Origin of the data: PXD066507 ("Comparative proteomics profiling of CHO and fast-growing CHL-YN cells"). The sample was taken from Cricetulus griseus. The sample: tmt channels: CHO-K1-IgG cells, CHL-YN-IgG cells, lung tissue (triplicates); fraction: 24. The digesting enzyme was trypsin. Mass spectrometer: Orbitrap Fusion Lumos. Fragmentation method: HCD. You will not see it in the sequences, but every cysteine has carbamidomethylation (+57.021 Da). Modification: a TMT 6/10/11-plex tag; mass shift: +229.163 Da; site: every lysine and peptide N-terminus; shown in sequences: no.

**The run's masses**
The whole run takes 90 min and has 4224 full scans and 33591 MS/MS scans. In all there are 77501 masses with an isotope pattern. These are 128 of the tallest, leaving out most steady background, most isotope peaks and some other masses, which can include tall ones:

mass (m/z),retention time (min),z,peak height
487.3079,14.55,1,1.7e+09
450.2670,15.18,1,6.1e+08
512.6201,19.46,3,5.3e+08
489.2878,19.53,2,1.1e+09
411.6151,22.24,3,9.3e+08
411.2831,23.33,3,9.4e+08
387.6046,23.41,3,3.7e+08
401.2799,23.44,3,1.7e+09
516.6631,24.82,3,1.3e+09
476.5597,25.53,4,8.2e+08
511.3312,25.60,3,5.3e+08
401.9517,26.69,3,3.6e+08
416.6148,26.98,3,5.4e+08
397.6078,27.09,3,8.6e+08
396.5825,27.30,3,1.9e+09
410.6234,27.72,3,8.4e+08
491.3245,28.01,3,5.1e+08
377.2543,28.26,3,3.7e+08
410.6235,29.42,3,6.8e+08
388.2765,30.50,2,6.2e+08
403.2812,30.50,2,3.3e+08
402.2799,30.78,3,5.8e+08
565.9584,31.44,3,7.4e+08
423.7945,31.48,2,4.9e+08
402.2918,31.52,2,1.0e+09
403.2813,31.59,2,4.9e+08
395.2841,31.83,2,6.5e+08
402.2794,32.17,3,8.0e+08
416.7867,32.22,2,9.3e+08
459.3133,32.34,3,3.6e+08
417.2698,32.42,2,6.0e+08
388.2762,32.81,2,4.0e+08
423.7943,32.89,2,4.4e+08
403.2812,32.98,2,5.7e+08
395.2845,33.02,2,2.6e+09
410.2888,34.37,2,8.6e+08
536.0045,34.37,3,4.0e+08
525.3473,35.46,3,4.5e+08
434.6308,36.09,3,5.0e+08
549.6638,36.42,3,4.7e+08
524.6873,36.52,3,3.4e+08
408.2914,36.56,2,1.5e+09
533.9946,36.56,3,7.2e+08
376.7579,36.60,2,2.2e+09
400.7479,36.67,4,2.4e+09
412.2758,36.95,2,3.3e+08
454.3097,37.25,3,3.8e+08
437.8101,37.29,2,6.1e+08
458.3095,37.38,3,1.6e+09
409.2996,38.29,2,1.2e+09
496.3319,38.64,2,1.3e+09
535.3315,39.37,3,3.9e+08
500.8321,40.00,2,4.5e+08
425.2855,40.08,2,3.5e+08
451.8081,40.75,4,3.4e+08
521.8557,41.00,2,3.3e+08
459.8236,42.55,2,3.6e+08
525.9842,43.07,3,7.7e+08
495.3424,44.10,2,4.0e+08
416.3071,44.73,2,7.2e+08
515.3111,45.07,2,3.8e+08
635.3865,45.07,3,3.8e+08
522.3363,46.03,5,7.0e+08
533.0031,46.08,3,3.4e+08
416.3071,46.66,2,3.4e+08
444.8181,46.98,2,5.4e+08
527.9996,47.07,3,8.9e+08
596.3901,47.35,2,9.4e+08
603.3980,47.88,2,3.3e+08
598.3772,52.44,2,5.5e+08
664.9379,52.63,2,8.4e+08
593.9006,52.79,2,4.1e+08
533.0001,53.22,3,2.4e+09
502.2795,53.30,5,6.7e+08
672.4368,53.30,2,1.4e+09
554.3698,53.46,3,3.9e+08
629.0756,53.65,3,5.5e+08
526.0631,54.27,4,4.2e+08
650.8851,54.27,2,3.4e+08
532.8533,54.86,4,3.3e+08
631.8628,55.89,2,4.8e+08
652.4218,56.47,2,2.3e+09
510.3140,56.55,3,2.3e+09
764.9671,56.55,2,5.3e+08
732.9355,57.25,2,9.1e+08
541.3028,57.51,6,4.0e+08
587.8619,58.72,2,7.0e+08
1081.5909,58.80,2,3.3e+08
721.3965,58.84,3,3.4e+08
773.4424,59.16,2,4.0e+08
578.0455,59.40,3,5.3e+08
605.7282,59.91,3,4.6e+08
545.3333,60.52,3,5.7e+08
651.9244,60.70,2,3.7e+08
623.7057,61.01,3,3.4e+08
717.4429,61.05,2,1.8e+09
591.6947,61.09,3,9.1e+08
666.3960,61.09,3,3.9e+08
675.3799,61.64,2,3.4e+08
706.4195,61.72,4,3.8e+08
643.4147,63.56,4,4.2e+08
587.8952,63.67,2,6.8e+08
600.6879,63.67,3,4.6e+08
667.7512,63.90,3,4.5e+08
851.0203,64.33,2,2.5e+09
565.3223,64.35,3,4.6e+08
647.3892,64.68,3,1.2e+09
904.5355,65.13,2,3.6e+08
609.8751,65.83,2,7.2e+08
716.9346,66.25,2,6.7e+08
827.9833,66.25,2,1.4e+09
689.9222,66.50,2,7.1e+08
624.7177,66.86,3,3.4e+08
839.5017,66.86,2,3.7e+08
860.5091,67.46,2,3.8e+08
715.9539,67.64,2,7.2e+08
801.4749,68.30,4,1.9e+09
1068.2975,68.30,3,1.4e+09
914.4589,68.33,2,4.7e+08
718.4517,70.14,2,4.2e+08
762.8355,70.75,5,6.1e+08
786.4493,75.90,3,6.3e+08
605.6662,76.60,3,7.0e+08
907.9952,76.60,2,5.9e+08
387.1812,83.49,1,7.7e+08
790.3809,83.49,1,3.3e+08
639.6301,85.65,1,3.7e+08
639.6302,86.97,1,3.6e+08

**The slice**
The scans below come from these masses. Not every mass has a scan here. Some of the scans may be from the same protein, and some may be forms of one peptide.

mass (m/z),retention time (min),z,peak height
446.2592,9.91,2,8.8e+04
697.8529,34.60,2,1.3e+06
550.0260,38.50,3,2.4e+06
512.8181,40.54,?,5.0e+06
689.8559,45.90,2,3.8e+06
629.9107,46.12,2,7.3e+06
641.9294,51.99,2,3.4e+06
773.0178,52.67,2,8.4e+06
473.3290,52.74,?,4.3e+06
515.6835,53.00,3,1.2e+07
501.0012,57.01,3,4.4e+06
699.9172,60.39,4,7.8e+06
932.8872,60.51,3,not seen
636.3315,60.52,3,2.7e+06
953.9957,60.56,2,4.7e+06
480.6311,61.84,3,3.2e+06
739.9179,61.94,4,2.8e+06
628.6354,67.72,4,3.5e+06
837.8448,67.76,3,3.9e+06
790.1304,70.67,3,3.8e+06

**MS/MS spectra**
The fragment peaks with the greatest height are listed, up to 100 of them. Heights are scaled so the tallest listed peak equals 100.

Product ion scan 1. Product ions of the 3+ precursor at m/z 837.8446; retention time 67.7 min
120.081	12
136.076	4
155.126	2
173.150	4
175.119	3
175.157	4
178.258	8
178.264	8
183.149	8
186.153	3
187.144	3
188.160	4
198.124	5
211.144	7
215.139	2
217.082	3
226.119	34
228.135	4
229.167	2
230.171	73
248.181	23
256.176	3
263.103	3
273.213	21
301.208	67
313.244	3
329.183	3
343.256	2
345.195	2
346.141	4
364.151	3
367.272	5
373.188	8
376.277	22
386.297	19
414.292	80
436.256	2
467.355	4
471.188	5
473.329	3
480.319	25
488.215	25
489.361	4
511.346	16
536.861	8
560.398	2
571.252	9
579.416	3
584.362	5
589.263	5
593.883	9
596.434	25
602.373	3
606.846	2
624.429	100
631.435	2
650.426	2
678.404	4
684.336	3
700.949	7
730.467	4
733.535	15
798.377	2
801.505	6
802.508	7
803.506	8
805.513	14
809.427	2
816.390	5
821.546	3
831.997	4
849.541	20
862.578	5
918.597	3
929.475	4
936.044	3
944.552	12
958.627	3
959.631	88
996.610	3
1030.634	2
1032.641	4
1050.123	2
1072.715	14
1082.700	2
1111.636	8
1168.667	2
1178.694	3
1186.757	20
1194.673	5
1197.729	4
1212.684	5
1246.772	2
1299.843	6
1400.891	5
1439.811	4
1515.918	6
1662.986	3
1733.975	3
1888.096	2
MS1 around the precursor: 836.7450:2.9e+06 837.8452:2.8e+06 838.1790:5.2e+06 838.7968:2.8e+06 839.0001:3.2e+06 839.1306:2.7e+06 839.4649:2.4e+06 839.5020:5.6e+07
Ion assignments: y1 (376.28) | y2 (733.54) | y2^2 (367.27) | y3 (862.58) | y4 (959.63) | y4^2 (480.32) | y5 (1072.72) | y5^2 (536.86) | y6 (1186.76) | y6^2 (593.88) | y7 (1299.84) | y7^2 (650.43) | y8 (1400.89) | y8^2 (700.95) | y9 (1515.92) | y10 (1662.99) | y10^2 (832.00) | y12 (1888.10) | y12^2 (944.55) | b1 (301.21) | b2 (414.29) | b3 (511.35) | b4 (624.43) | b6 (849.54) | b7 (996.61) | b8 (1111.64) | b9 (1212.68) | b11 (1439.81) | y12-NH3^2 (936.04) | b9-H2O (1194.67) | a1 (273.21) | a2 (386.30) | a4 (596.43) | a6 (821.55) | int. LP-CO (183.15) | int. TI-CO (187.14) | int. PQ-CO (198.12) | int. LP (211.14) | int. TI (215.14) | int. DT (217.08) | int. PQ (226.12) | int. IN (228.14) | int. FD (263.10) | int. TIN (329.18) | int. FDT-H2O (346.14) | int. FDT (364.15) | int. PQF (373.19) | int. PLPQ (436.26) | int. PQFD (488.22) | int. PEK (584.36) | int. PQFDT (589.26) | immonium F (120.08) | cleaved tag (230.17)
Candidates, best first:
1) ALPLPQFDTINLPEKK: 99%
Source protein: Targeting protein for Xklp2 isoform X1 (Tpx2, A0A9J7G6C5)

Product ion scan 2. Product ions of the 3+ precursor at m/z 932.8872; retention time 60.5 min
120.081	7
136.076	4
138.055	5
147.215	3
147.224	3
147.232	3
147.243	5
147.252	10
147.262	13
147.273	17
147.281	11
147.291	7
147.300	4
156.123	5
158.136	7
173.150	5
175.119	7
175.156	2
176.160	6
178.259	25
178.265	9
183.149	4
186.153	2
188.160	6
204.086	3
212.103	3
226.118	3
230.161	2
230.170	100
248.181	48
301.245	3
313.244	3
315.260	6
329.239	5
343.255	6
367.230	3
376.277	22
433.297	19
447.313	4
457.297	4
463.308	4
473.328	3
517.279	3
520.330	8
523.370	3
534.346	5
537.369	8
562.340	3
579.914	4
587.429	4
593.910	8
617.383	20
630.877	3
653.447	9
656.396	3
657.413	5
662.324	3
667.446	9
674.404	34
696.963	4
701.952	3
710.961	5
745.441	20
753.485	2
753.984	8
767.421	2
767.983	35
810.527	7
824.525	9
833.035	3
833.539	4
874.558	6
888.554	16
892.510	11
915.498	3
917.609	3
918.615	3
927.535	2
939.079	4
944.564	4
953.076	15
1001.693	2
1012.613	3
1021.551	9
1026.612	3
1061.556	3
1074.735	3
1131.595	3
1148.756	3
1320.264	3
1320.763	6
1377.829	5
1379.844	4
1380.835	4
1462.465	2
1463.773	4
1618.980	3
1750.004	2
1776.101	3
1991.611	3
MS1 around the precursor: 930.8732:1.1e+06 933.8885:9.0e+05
Ion assignments: y1 (376.28) | y2 (433.30) | y3 (520.33) | y4 (617.38) | y5 (674.40) | y6 (745.44) | y7 (892.51) | y8 (1021.55) | y12 (1463.77) | b1 (587.43) | b3^2 (537.37) | b4^2 (593.91) | b5^2 (667.45) | b6^2 (710.96) | b7^2 (767.98) | b8^2 (824.53) | b9 (1776.10) | b9^2 (888.55) | b10^2 (953.08) | b11^2 (1026.61) | y5-H2O (656.40) | y9-H2O (1131.60) | b6-H2O^2 (701.95) | b10-NH3^2 (944.56) | int. AGP (226.12) | immonium F (120.08) | cleaved tag (230.17)
Candidates, best first:
1) KKELFSNLQEFAGPSGK: 99%
Source protein: Methyltransferase-like protein 7A (Tmt1a, G3IFM4)

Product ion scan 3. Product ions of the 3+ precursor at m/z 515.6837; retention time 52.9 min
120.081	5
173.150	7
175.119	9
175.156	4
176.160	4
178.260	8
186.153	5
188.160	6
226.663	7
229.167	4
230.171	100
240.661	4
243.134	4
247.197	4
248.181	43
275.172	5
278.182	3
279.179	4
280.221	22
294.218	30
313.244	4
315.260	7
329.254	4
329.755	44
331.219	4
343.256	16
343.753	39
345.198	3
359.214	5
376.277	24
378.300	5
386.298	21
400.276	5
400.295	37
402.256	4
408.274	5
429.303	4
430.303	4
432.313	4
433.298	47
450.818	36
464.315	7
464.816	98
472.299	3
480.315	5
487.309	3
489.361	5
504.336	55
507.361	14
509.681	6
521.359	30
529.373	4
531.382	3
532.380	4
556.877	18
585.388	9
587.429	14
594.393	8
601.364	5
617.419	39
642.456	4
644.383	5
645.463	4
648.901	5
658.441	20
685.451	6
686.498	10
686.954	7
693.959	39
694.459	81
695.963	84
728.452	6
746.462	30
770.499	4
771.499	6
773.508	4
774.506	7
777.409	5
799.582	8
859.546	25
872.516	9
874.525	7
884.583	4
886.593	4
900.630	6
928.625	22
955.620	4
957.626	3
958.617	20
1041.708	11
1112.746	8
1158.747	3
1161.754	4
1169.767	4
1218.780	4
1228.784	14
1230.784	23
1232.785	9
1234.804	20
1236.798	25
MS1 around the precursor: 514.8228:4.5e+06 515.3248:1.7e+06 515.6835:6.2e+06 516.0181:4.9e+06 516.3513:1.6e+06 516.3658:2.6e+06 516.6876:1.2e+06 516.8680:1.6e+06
Ion assignments: y1 (376.28) | y2 (433.30) | y3 (504.34) | y4 (617.42) | y5 (746.46) | y6 (859.55) | y7 (958.62) | b1 (587.43) | b1^2 (294.22) | b2 (686.50) | b2^2 (343.75) | b3 (799.58) | b3^2 (400.30) | b4 (928.63) | b4^2 (464.82) | b5 (1041.71) | b5^2 (521.36) | b6 (1112.75) | b6^2 (556.88) | b7 (1169.77) | b7^2 (585.39) | y3-NH3 (487.31) | y5-H2O (728.45) | a4 (900.63) | p-H2O^3 (509.68) | cleaved tag (230.17)
Candidates, best first:
1) KVLELAGK: 99%
Source protein: Glutamine amidotransferase like class 1 domain containing 3A (Gatd3, A0A8C2MM68)

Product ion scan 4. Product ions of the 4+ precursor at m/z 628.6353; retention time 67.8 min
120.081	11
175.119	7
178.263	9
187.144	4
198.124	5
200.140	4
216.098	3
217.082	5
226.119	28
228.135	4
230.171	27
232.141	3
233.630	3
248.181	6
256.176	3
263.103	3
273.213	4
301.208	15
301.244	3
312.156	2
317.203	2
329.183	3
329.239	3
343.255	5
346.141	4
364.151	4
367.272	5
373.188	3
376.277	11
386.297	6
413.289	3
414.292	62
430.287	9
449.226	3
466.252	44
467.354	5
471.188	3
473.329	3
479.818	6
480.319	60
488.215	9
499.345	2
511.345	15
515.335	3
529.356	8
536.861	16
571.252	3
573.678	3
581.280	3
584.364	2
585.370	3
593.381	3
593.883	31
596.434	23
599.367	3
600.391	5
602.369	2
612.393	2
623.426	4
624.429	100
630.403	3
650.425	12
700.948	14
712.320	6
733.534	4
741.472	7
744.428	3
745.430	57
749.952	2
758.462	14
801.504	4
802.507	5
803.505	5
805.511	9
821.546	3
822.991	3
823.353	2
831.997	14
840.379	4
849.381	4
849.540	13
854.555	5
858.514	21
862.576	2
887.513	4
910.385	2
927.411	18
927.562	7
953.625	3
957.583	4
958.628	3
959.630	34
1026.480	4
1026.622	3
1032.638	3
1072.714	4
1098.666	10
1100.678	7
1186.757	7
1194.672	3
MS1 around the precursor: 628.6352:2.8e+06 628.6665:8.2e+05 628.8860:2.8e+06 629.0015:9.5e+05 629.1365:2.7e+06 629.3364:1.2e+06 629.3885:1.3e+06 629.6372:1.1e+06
The same neutral mass as scan 1, in a different charge state and at about the same time. Recurring here: scan 1's y4^2, y5, y5^2, y6, y6^2, y7^2, y8^2 and y10^2.
Ion assignments: y1 (376.28) | y2 (733.53) | y2^2 (367.27) | y3 (862.58) | y4 (959.63) | y4^2 (480.32) | y5 (1072.71) | y5^2 (536.86) | y6 (1186.76) | y6^2 (593.88) | y7^2 (650.43) | y8^2 (700.95) | y9^2 (758.46) | y10^2 (832.00) | b1 (301.21) | b2 (414.29) | b3 (511.35) | b4 (624.43) | b6 (849.54) | y6-NH3^2 (585.37) | y9-NH3^2 (749.95) | y10-H2O^2 (822.99) | y11-NH3^2 (887.51) | b9-H2O (1194.67) | a1 (273.21) | a2 (386.30) | a4 (596.43) | a6 (821.55) | int. PQ-CO (198.12) | int. IN-CO (200.14) | int. DT (217.08) | int. PQ (226.12) | int. IN (228.14) | int. FD (263.10) | int. TIN (329.18) | int. FDT-H2O (346.14) | int. FDT (364.15) | int. PQF (373.19) | int. PQFD (488.22) | int. PEK (584.36) | immonium F (120.08) | cleaved tag (230.17)
Candidates, best first:
1) ALPLPQFDTINLPEKK: 99%
Source protein: Targeting protein for Xklp2 isoform X1 (Tpx2, A0A9J7G6C5)

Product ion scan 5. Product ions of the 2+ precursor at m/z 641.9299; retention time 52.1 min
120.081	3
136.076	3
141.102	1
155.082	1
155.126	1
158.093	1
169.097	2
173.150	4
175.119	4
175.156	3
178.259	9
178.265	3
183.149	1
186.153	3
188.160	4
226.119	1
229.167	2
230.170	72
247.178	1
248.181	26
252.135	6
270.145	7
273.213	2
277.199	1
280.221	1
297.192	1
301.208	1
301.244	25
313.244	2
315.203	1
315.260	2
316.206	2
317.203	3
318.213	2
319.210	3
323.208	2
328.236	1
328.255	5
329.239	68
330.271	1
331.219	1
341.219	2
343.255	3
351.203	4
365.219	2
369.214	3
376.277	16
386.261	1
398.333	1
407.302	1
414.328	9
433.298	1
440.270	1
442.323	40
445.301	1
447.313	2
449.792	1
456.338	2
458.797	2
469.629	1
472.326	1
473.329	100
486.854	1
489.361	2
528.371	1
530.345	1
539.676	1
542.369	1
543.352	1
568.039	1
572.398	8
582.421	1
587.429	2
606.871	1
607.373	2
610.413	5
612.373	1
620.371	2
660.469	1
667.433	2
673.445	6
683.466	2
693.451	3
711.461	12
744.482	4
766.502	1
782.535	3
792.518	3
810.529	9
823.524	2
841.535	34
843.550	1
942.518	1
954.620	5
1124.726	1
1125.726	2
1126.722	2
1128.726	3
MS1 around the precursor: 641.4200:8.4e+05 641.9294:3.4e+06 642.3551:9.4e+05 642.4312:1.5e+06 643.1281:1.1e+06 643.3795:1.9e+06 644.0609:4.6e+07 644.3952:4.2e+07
Ion assignments: y1 (376.28) | y2 (473.33) | y3 (572.40) | y4 (673.45) | y5 (744.48) | y6 (841.54) | y7 (954.62) | b1 (329.24) | b2 (442.32) | b4 (610.41) | b5 (711.46) | b6 (810.53) | y6-H2O (823.52) | b5-H2O (693.45) | b6-H2O (792.52) | a1 (301.24) | a2 (414.33) | a4 (582.42) | a5 (683.47) | a6 (782.54) | int. PA-CO (141.10) | int. PA (169.10) | int. PAT-H2O (252.14) | int. PAT (270.15) | int. PATV (369.21) | cleaved tag (230.17)
Candidates, best first:
1) VIPATVPK: 99%
Source protein: Targeting protein for Xklp2 isoform X1 (Tpx2, A0A9J7G6C5)

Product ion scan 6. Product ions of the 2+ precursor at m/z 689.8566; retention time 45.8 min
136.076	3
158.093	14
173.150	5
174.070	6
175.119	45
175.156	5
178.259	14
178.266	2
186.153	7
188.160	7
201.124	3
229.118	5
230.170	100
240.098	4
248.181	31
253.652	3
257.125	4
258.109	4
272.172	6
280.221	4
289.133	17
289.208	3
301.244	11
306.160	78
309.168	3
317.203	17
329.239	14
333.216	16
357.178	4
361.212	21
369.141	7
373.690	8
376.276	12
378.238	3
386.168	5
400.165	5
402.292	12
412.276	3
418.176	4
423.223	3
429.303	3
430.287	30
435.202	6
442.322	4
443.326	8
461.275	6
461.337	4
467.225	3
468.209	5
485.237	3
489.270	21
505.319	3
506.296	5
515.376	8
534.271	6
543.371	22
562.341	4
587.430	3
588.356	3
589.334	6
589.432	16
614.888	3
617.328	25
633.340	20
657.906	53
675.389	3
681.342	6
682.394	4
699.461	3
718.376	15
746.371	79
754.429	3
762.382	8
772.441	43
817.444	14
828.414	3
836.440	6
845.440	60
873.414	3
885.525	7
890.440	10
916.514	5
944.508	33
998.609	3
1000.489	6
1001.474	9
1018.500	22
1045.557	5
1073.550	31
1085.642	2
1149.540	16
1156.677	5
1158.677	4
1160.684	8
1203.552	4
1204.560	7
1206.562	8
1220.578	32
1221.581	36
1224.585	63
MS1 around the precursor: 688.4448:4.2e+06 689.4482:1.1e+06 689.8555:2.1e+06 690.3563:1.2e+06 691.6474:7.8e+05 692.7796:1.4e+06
Ion assignments: y1 (175.12) | y2 (306.16) | y3 (435.20) | y4 (534.27) | y5 (633.34) | y6 (762.38) | y7 (890.44) | y8 (1018.50) | b1 (361.21) | b2 (489.27) | b3 (617.33) | b4 (746.37) | b5 (845.44) | b6 (944.51) | b7 (1073.55) | y1-NH3 (158.09) | y2-NH3 (289.13) | y3-NH3 (418.18) | y7-NH3 (873.41) | y8-H2O (1000.49) | y8-NH3 (1001.47) | b5-NH3 (828.41) | a1 (333.22) | a2 (461.28) | a3 (589.33) | a4 (718.38) | a5 (817.44) | a6 (916.51) | a7 (1045.56) | p-NH3^2 (681.34) | int. EV-CO (201.12) | int. EV (229.12) | int. QE-H2O (240.10) | int. QQ (257.13) | int. QE (258.11) | int. QEV (357.18) | int. QQE (386.17) | int. QQEV (485.24) | cleaved tag (230.17)
Candidates, best first:
1) MQQEVVEMR: 99%
Source protein: Targeting protein for Xklp2 isoform X1 (Tpx2, A0A9J7G6C5)

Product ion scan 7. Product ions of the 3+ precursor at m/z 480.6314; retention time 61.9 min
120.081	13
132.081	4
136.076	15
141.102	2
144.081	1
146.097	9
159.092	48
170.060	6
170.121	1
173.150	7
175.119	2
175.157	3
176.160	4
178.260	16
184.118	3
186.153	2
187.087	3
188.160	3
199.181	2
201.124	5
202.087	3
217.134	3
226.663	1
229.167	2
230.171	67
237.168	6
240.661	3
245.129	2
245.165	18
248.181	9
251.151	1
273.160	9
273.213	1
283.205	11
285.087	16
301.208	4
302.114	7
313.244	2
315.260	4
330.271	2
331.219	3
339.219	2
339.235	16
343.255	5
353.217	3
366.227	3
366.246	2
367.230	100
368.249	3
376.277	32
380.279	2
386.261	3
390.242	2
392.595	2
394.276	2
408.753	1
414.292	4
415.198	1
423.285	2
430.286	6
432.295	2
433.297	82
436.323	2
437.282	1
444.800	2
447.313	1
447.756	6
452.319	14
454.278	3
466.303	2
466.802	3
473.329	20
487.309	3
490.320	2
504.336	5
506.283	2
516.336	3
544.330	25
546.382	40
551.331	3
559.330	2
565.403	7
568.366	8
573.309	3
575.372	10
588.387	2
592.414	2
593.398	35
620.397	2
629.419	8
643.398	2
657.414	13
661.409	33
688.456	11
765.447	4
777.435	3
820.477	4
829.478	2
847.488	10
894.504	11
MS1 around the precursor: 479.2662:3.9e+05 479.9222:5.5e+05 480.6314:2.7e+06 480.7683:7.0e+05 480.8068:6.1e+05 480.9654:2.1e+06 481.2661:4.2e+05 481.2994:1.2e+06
Ion assignments: y1 (376.28) | y2 (433.30) | y3 (546.38) | y4 (661.41) | y5 (847.49) | b1 (367.23) | b1^2 (184.12) | b2^2 (240.66) | b3 (593.40) | b4^2 (390.24) | b5 (894.50) | b5^2 (447.76) | y4-H2O (643.40) | y5-H2O (829.48) | a1 (339.24) | a2 (452.32) | a3 (565.40) | int. WD (302.11) | int. IWD (415.20) | immonium W (159.09) | cleaved tag (230.17)
Candidates, best first:
1) HLIWDLGK: 99%
Source protein: Succinate dehydrogenase cytochrome b560 subunit, mitochondrial (SDHC, P70097)

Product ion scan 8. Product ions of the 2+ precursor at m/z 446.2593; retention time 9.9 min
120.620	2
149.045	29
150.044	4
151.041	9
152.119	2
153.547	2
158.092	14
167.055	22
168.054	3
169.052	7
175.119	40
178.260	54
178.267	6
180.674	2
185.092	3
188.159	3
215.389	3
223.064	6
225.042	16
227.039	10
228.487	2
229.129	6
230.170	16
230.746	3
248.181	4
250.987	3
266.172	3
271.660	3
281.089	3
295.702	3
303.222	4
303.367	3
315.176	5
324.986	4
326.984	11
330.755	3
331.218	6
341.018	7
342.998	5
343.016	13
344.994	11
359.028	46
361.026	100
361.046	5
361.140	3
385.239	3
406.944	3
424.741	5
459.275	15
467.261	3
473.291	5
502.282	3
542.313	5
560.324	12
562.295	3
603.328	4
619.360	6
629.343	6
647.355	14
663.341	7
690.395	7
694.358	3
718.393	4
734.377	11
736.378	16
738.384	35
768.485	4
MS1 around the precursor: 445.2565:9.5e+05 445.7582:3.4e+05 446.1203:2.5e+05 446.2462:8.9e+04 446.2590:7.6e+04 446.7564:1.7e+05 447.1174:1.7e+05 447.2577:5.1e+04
Ion assignments: no assignments
Candidates, best first: no peptide assigned

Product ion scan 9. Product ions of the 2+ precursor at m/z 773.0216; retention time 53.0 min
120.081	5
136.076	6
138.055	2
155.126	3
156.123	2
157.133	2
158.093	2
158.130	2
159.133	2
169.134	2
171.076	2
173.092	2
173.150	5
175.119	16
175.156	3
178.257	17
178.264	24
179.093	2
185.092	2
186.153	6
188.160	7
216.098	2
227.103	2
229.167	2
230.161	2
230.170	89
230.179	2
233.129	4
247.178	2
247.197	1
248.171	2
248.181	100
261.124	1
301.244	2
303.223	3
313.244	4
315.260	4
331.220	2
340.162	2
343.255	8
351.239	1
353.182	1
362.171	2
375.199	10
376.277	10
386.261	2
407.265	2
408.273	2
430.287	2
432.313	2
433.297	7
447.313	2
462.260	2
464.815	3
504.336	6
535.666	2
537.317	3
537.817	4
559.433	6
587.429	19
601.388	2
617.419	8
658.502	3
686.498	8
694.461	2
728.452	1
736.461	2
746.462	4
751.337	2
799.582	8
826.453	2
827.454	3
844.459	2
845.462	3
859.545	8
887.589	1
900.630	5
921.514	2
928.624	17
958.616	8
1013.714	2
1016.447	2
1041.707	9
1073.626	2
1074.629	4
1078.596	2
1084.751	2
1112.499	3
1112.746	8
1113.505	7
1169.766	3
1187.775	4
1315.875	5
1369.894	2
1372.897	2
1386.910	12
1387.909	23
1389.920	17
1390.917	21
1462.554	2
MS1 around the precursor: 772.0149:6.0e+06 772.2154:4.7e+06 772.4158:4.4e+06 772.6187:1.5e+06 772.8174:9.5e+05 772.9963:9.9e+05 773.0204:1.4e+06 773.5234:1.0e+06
Same neutral mass as scan 3, in a different charge state and at about the same time. Recurring here: that scan's b7, y1, y2, y3, y4, y5, y6 and y7.
Ion assignments: y1 (376.28) | y2 (433.30) | y3 (504.34) | y4 (617.42) | y5 (746.46) | y6 (859.55) | y7 (958.62) | b1 (587.43) | b2 (686.50) | b3 (799.58) | b4 (928.62) | b4^2 (464.82) | b5 (1041.71) | b6 (1112.75) | b7 (1169.77) | y5-H2O (728.45) | a1 (559.43) | a2 (658.50) | a4 (900.63) | a5 (1013.71) | a6 (1084.75) | cleaved tag (230.17)
Candidates, best first:
1) KVLELAGK: 99%
Source protein: Glutamine amidotransferase like class 1 domain containing 3A (Gatd3, A0A8C2MM68)

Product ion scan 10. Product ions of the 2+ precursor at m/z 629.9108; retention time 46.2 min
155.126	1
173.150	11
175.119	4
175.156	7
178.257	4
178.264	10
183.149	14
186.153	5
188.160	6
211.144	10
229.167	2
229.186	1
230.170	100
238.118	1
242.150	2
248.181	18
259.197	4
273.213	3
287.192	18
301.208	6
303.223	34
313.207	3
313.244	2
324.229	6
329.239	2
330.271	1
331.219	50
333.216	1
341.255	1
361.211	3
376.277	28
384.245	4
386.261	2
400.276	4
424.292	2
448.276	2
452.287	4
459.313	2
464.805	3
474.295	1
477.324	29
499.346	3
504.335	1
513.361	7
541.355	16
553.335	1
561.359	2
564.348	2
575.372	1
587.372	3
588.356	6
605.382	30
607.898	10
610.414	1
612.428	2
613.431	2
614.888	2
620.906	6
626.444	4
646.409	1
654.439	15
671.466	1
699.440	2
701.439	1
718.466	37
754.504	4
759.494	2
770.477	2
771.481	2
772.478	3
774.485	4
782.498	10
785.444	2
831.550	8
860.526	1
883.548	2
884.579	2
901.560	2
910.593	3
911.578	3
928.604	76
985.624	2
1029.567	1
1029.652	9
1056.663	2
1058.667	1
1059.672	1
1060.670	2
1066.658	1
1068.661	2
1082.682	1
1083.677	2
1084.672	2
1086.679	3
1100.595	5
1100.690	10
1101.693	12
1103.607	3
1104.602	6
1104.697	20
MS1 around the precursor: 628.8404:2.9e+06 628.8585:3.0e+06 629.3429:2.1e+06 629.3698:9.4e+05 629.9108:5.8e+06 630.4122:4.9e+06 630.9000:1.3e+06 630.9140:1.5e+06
Ion assignments: y1 (376.28) | y2 (477.32) | y3 (605.38) | y4 (718.47) | y5 (831.55) | y6 (928.60) | y6^2 (464.81) | b1 (331.22) | b3 (541.36) | b4 (654.44) | b5 (782.50) | b6 (883.55) | y2-H2O (459.31) | y3-H2O (587.37) | y3-NH3 (588.36) | y4-NH3 (701.44) | y6-H2O (910.59) | y6-NH3 (911.58) | a1 (303.22) | a2 (400.28) | a3 (513.36) | a4 (626.44) | a5 (754.50) | p-H2O^2 (620.91) | int. PI-CO (183.15) | int. PI (211.14) | int. LQ (242.15) | int. PIL (324.23) | int. PILQ (452.29) | int. PILQT (553.34) | cleaved tag (230.17)
Candidates, best first:
1) TPILQTK: 99%
Source protein: Targeting protein for Xklp2 isoform X1 (Tpx2, A0A9J7G6C5)

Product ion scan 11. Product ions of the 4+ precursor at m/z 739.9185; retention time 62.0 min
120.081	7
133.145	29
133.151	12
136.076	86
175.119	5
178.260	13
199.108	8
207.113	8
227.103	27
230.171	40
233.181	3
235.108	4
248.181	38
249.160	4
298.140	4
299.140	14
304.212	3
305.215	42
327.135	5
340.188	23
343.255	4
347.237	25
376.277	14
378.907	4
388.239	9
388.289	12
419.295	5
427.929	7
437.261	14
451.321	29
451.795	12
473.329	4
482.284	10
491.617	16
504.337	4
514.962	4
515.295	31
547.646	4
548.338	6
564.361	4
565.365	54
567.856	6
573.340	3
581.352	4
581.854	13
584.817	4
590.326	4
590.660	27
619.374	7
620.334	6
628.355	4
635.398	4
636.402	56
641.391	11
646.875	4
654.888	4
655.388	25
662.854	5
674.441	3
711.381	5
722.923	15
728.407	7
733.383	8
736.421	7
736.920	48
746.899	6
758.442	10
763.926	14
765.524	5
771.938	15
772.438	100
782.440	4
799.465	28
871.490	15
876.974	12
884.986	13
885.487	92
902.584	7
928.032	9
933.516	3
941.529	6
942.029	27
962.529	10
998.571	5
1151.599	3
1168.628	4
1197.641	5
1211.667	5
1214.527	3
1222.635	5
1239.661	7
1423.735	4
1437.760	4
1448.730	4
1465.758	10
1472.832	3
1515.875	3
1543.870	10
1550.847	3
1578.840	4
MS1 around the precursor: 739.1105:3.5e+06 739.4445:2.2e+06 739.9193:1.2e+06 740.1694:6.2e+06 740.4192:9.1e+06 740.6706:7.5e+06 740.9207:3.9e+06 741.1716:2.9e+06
Ion assignments: no assignments
Candidates, best first: unassigned

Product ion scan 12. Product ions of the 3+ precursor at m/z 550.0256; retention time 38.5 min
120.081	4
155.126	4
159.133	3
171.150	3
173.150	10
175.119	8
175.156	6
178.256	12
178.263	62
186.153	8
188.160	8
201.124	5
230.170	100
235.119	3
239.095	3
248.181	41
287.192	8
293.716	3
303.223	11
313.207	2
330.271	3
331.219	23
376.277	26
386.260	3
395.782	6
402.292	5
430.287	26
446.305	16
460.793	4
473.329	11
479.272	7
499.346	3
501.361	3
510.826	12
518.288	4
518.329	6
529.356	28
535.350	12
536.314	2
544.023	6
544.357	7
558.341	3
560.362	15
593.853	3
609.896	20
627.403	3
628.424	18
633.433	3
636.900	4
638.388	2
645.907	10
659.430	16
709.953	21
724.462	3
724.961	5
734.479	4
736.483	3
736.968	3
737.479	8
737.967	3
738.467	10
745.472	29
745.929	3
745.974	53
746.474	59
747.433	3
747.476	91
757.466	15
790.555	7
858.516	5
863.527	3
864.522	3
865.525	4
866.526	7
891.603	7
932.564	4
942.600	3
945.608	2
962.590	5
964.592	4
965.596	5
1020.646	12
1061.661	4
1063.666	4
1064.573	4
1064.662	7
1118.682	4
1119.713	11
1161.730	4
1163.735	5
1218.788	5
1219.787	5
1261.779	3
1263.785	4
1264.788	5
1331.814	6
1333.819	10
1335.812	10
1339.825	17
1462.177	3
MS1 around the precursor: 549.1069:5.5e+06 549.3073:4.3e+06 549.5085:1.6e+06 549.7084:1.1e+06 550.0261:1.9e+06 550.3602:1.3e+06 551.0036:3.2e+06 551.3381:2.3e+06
Ion assignments: y1 (376.28) | y3 (790.56) | y3^2 (395.78) | y4 (891.60) | y4^2 (446.31) | y5 (1020.65) | y5^2 (510.83) | y6 (1119.71) | y6^2 (560.36) | y7 (1218.79) | y7^2 (609.90) | y8^2 (659.43) | b1 (331.22) | b2 (430.29) | b3 (529.36) | b4 (628.42) | b5 (757.47) | b6 (858.52) | b8^2 (636.90) | a1 (303.22) | a2 (402.29) | a3 (501.36) | p-H2O^3 (544.02) | cleaved tag (230.17) | p-H2O^3 13C (544.36) | y7 13C (1219.79)
Candidates, best first:
1) TVVVETGKK: 99%
Source protein: TOX high mobility group box family member 4 (Tox4, A0A9J7HE97)

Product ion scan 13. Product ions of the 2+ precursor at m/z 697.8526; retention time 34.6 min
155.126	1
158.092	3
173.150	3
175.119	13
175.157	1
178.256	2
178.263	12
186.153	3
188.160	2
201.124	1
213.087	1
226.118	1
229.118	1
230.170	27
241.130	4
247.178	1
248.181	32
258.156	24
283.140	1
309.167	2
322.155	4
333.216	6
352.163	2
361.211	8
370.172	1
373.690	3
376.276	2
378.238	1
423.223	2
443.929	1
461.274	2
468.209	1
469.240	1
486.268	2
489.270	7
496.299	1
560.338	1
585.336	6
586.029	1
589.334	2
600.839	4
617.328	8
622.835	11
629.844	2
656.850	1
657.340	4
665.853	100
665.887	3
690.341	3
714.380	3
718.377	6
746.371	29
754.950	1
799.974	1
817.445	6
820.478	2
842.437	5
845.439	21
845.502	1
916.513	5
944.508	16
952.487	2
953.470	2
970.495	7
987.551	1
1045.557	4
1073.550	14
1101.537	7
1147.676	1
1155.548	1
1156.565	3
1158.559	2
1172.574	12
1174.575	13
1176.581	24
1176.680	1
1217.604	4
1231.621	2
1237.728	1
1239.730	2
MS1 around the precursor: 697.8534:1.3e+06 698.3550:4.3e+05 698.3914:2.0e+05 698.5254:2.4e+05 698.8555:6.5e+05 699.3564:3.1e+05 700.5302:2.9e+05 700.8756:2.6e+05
Relative to scan 6, the neutral mass is about 15.99 Da heavier. Shared peaks include scan 6's b1, b2, b3, b4, b5, b6, b7 and y1. Shifted by that mass: that scan's y2 to 322.16.
Ion assignments: y1 (175.12) | y2 (322.16) | b1 (361.21) | b2 (489.27) | b3 (617.33) | b4 (746.37) | b5 (845.44) | b6 (944.51) | b7 (1073.55) | y1-NH3 (158.09) | y2-CH4SO (258.16) | y4-CH4SO (486.27) | y5-CH4SO (585.34) | y6-CH4SO (714.38) | y7-CH4SO (842.44) | y8-CH4SO (970.50) | a1 (333.22) | a2 (461.27) | a3 (589.33) | a4 (718.38) | a5 (817.45) | a6 (916.51) | a7 (1045.56) | p-CH4SO^2 (665.85) | cleaved tag (230.17)
Candidates, best first:
1) MQQEVVEM[Oxidation]R: 99%
Source protein: Targeting protein for Xklp2 isoform X1 (Tpx2, A0A9J7G6C5)

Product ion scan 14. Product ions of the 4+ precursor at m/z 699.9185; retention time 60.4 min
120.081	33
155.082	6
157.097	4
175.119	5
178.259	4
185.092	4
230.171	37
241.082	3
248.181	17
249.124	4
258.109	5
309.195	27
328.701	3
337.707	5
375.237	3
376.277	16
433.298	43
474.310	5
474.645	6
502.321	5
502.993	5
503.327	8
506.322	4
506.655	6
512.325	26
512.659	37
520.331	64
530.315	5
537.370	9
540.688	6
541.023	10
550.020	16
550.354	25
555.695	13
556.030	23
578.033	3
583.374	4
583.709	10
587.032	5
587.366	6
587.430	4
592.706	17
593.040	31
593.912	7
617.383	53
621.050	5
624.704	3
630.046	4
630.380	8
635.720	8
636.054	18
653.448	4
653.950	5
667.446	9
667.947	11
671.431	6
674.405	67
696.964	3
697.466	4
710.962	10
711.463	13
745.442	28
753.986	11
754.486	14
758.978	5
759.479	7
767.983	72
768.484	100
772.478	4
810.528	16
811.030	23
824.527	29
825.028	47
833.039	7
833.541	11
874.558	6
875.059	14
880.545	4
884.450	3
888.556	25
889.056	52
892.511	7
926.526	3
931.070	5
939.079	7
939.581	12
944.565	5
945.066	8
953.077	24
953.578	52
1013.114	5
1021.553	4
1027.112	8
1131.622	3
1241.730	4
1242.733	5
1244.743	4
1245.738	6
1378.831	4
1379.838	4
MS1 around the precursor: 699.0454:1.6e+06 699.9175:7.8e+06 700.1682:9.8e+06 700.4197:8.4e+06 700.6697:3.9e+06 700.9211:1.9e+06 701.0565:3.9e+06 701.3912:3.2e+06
Same neutral mass as scan 2, at another charge and at about the same time. Shared peaks include that scan's y1, y2, y3, y4, y5, y6, y7 and y8.
Ion assignments: y1 (376.28) | y2 (433.30) | y3 (520.33) | y4 (617.38) | y4^2 (309.20) | y5 (674.41) | y5^2 (337.71) | y6 (745.44) | y7 (892.51) | y8 (1021.55) | b1 (587.43) | b3^2 (537.37) | b4^2 (593.91) | b5^2 (667.45) | b6^2 (710.96) | b6^3 (474.31) | b7^2 (767.98) | b7^3 (512.33) | b8^2 (824.53) | b8^3 (550.02) | b9^2 (888.56) | b9^3 (592.71) | b10^2 (953.08) | b10^3 (635.72) | y3-H2O (502.32) | y5-H2O^2 (328.70) | b7-H2O^2 (758.98) | b10-NH3^2 (944.57) | int. GP (155.08) | int. PS-CO (157.10) | int. PS (185.09) | int. QE (258.11) | immonium F (120.08) | cleaved tag (230.17) | b6^3 13C (474.65) | b7^3 13C (512.66) | b8^3 13C (550.35) | b9^3 13C (593.04) | b5^2 13C (667.95) | b6^2 13C (711.46) | b7-H2O^2 13C (759.48) | b7^2 13C (768.48) | b8^2 13C (825.03) | b9^2 13C (889.06) | b10-NH3^2 13C (945.07) | b10^2 13C (953.58)
Candidates, best first:
1) KKELFSNLQEFAGPSGK: 99%
Source protein: Methyltransferase-like protein 7A (Tmt1a, G3IFM4)

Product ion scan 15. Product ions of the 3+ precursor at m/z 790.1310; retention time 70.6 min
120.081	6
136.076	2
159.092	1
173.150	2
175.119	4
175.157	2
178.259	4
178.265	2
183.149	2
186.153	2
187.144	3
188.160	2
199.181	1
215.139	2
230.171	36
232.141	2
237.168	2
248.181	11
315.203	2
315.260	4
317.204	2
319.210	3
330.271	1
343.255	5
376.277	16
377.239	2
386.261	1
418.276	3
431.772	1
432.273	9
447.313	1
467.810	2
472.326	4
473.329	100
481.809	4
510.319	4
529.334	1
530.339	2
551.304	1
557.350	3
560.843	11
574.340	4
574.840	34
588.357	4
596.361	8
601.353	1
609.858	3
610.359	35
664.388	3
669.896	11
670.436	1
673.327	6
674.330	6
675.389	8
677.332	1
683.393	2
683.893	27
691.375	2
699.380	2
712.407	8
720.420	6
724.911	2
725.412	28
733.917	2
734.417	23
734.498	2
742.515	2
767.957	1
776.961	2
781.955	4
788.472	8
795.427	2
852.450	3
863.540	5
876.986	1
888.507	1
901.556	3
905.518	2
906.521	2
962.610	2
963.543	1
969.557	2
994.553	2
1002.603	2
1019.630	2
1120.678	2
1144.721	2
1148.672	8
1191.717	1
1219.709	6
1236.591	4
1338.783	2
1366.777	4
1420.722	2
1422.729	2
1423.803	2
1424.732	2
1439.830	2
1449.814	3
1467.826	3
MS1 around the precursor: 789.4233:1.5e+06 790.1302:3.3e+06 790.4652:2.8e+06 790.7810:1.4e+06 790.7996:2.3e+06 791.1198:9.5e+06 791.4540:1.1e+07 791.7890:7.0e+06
Ion assignments: y1 (376.28) | y2 (473.33) | y2^2 (237.17) | y3 (588.36) | y4 (675.39) | y5 (788.47) | y6 (901.56) | y7 (1002.60) | b1 (377.24) | b2 (734.50) | b3 (863.54) | b3^2 (432.27) | b4 (962.61) | b4^2 (481.81) | b5 (1019.63) | b5^2 (510.32) | b6 (1148.67) | b6^2 (574.84) | b7 (1219.71) | b7^2 (610.36) | b8 (1366.78) | b8^2 (683.89) | b9 (1467.83) | b9^2 (734.42) | b7-H2O^2 (601.35) | b9-H2O (1449.81) | b9-H2O^2 (725.41) | b10-H2O^2 (781.96) | a6 (1120.68) | a7 (1191.72) | a8 (1338.78) | a9 (1439.83) | int. TI-CO (187.14) | int. TI (215.14) | immonium F (120.08) | cleaved tag (230.17)
Candidates, best first:
1) FKEVGEAFTILSDPK: 99%
Source protein: DnaJ homolog subfamily C member 7 (Dnajc7, A0A8C2MY28)

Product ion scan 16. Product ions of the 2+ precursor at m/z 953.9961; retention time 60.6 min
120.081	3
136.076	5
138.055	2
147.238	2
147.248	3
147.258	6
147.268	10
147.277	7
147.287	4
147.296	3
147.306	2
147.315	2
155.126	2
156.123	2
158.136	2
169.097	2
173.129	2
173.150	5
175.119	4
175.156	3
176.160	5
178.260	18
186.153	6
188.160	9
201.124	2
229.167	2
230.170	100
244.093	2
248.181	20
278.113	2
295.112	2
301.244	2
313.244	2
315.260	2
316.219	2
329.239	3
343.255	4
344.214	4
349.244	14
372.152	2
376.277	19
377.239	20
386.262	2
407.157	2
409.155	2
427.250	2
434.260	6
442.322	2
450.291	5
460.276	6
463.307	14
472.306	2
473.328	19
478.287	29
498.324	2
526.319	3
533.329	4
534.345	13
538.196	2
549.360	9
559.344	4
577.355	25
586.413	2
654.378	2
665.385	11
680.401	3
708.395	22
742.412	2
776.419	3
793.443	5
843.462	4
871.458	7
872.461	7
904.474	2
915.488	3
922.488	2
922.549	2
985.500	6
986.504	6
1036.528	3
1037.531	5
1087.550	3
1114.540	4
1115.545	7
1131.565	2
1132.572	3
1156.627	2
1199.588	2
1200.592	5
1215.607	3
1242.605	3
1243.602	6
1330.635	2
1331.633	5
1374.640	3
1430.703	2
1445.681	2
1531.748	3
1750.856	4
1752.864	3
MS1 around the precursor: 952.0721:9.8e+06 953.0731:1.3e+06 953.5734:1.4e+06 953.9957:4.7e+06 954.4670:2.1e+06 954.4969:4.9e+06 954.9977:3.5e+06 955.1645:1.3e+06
Ion assignments: y1 (376.28) | y2 (463.31) | y3 (534.35) | y4 (665.39) | y5 (793.44) | y6 (922.49) | y7 (1036.53) | y8 (1199.59) | y9 (1330.64) | b1 (377.24) | b2 (478.29) | b3 (577.36) | b4 (708.40) | b5 (871.46) | b6 (985.50) | b7 (1114.54) | b8 (1242.61) | y5-NH3 (776.42) | y6-H2O (904.47) | b2-H2O (460.28) | b3-H2O (559.34) | a1 (349.24) | a2 (450.29) | a3 (549.36) | a4 (680.40) | a5 (843.46) | int. NEQ (372.15) | int. YNE (407.16) | int. MYN (409.16) | int. MYNE (538.20) | immonium F (120.08) | immonium Y (136.08) | cleaved tag (230.17) | b5 13C (872.46) | b6 13C (986.50)
Candidates, best first:
1) FTVMYNEQMASK: 99%
Source protein: Methyltransferase-like protein 7A (Tmt1a, G3IFM4)

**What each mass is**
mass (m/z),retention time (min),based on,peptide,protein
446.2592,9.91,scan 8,unlabelled,-
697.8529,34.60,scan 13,MQQEVVEM[Oxidation]R,Tpx2
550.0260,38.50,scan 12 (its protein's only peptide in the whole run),TVVVETGKK,Tox4 (rests on one peptide)
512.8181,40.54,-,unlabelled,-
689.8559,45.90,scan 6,MQQEVVEMR,Tpx2
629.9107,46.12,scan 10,TPILQTK,Tpx2
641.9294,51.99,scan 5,VIPATVPK,Tpx2
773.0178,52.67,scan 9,KVLELAGK,Gatd3
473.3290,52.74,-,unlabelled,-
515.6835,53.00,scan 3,KVLELAGK,Gatd3
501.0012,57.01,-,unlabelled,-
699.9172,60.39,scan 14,KKELFSNLQEFAGPSGK,Tmt1a
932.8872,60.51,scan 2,KKELFSNLQEFAGPSGK,Tmt1a
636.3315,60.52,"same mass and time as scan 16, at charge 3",FTVMYNEQMASK,Tmt1a
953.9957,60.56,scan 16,FTVMYNEQMASK,Tmt1a
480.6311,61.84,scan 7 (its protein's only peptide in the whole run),HLIWDLGK,SDHC (rests on one peptide)
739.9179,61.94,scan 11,unlabelled,-
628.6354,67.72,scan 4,ALPLPQFDTINLPEKK,Tpx2
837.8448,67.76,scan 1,ALPLPQFDTINLPEKK,Tpx2
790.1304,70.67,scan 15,FKEVGEAFTILSDPK,Dnajc7

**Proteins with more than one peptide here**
- Scans 1, 4, 5, 6, 10 and 13: 4 peptides of Targeting protein for Xklp2 isoform X1 (Tpx2, A0A9J7G6C5). These scans cover residues 221-229, 371-377, 480-487 and 570-585 of its 748 residues.
- Scans 2, 14 and 16: 2 peptides of Methyltransferase-like protein 7A (Tmt1a, G3IFM4). These scans cover residues 43-71 of its 244 residues.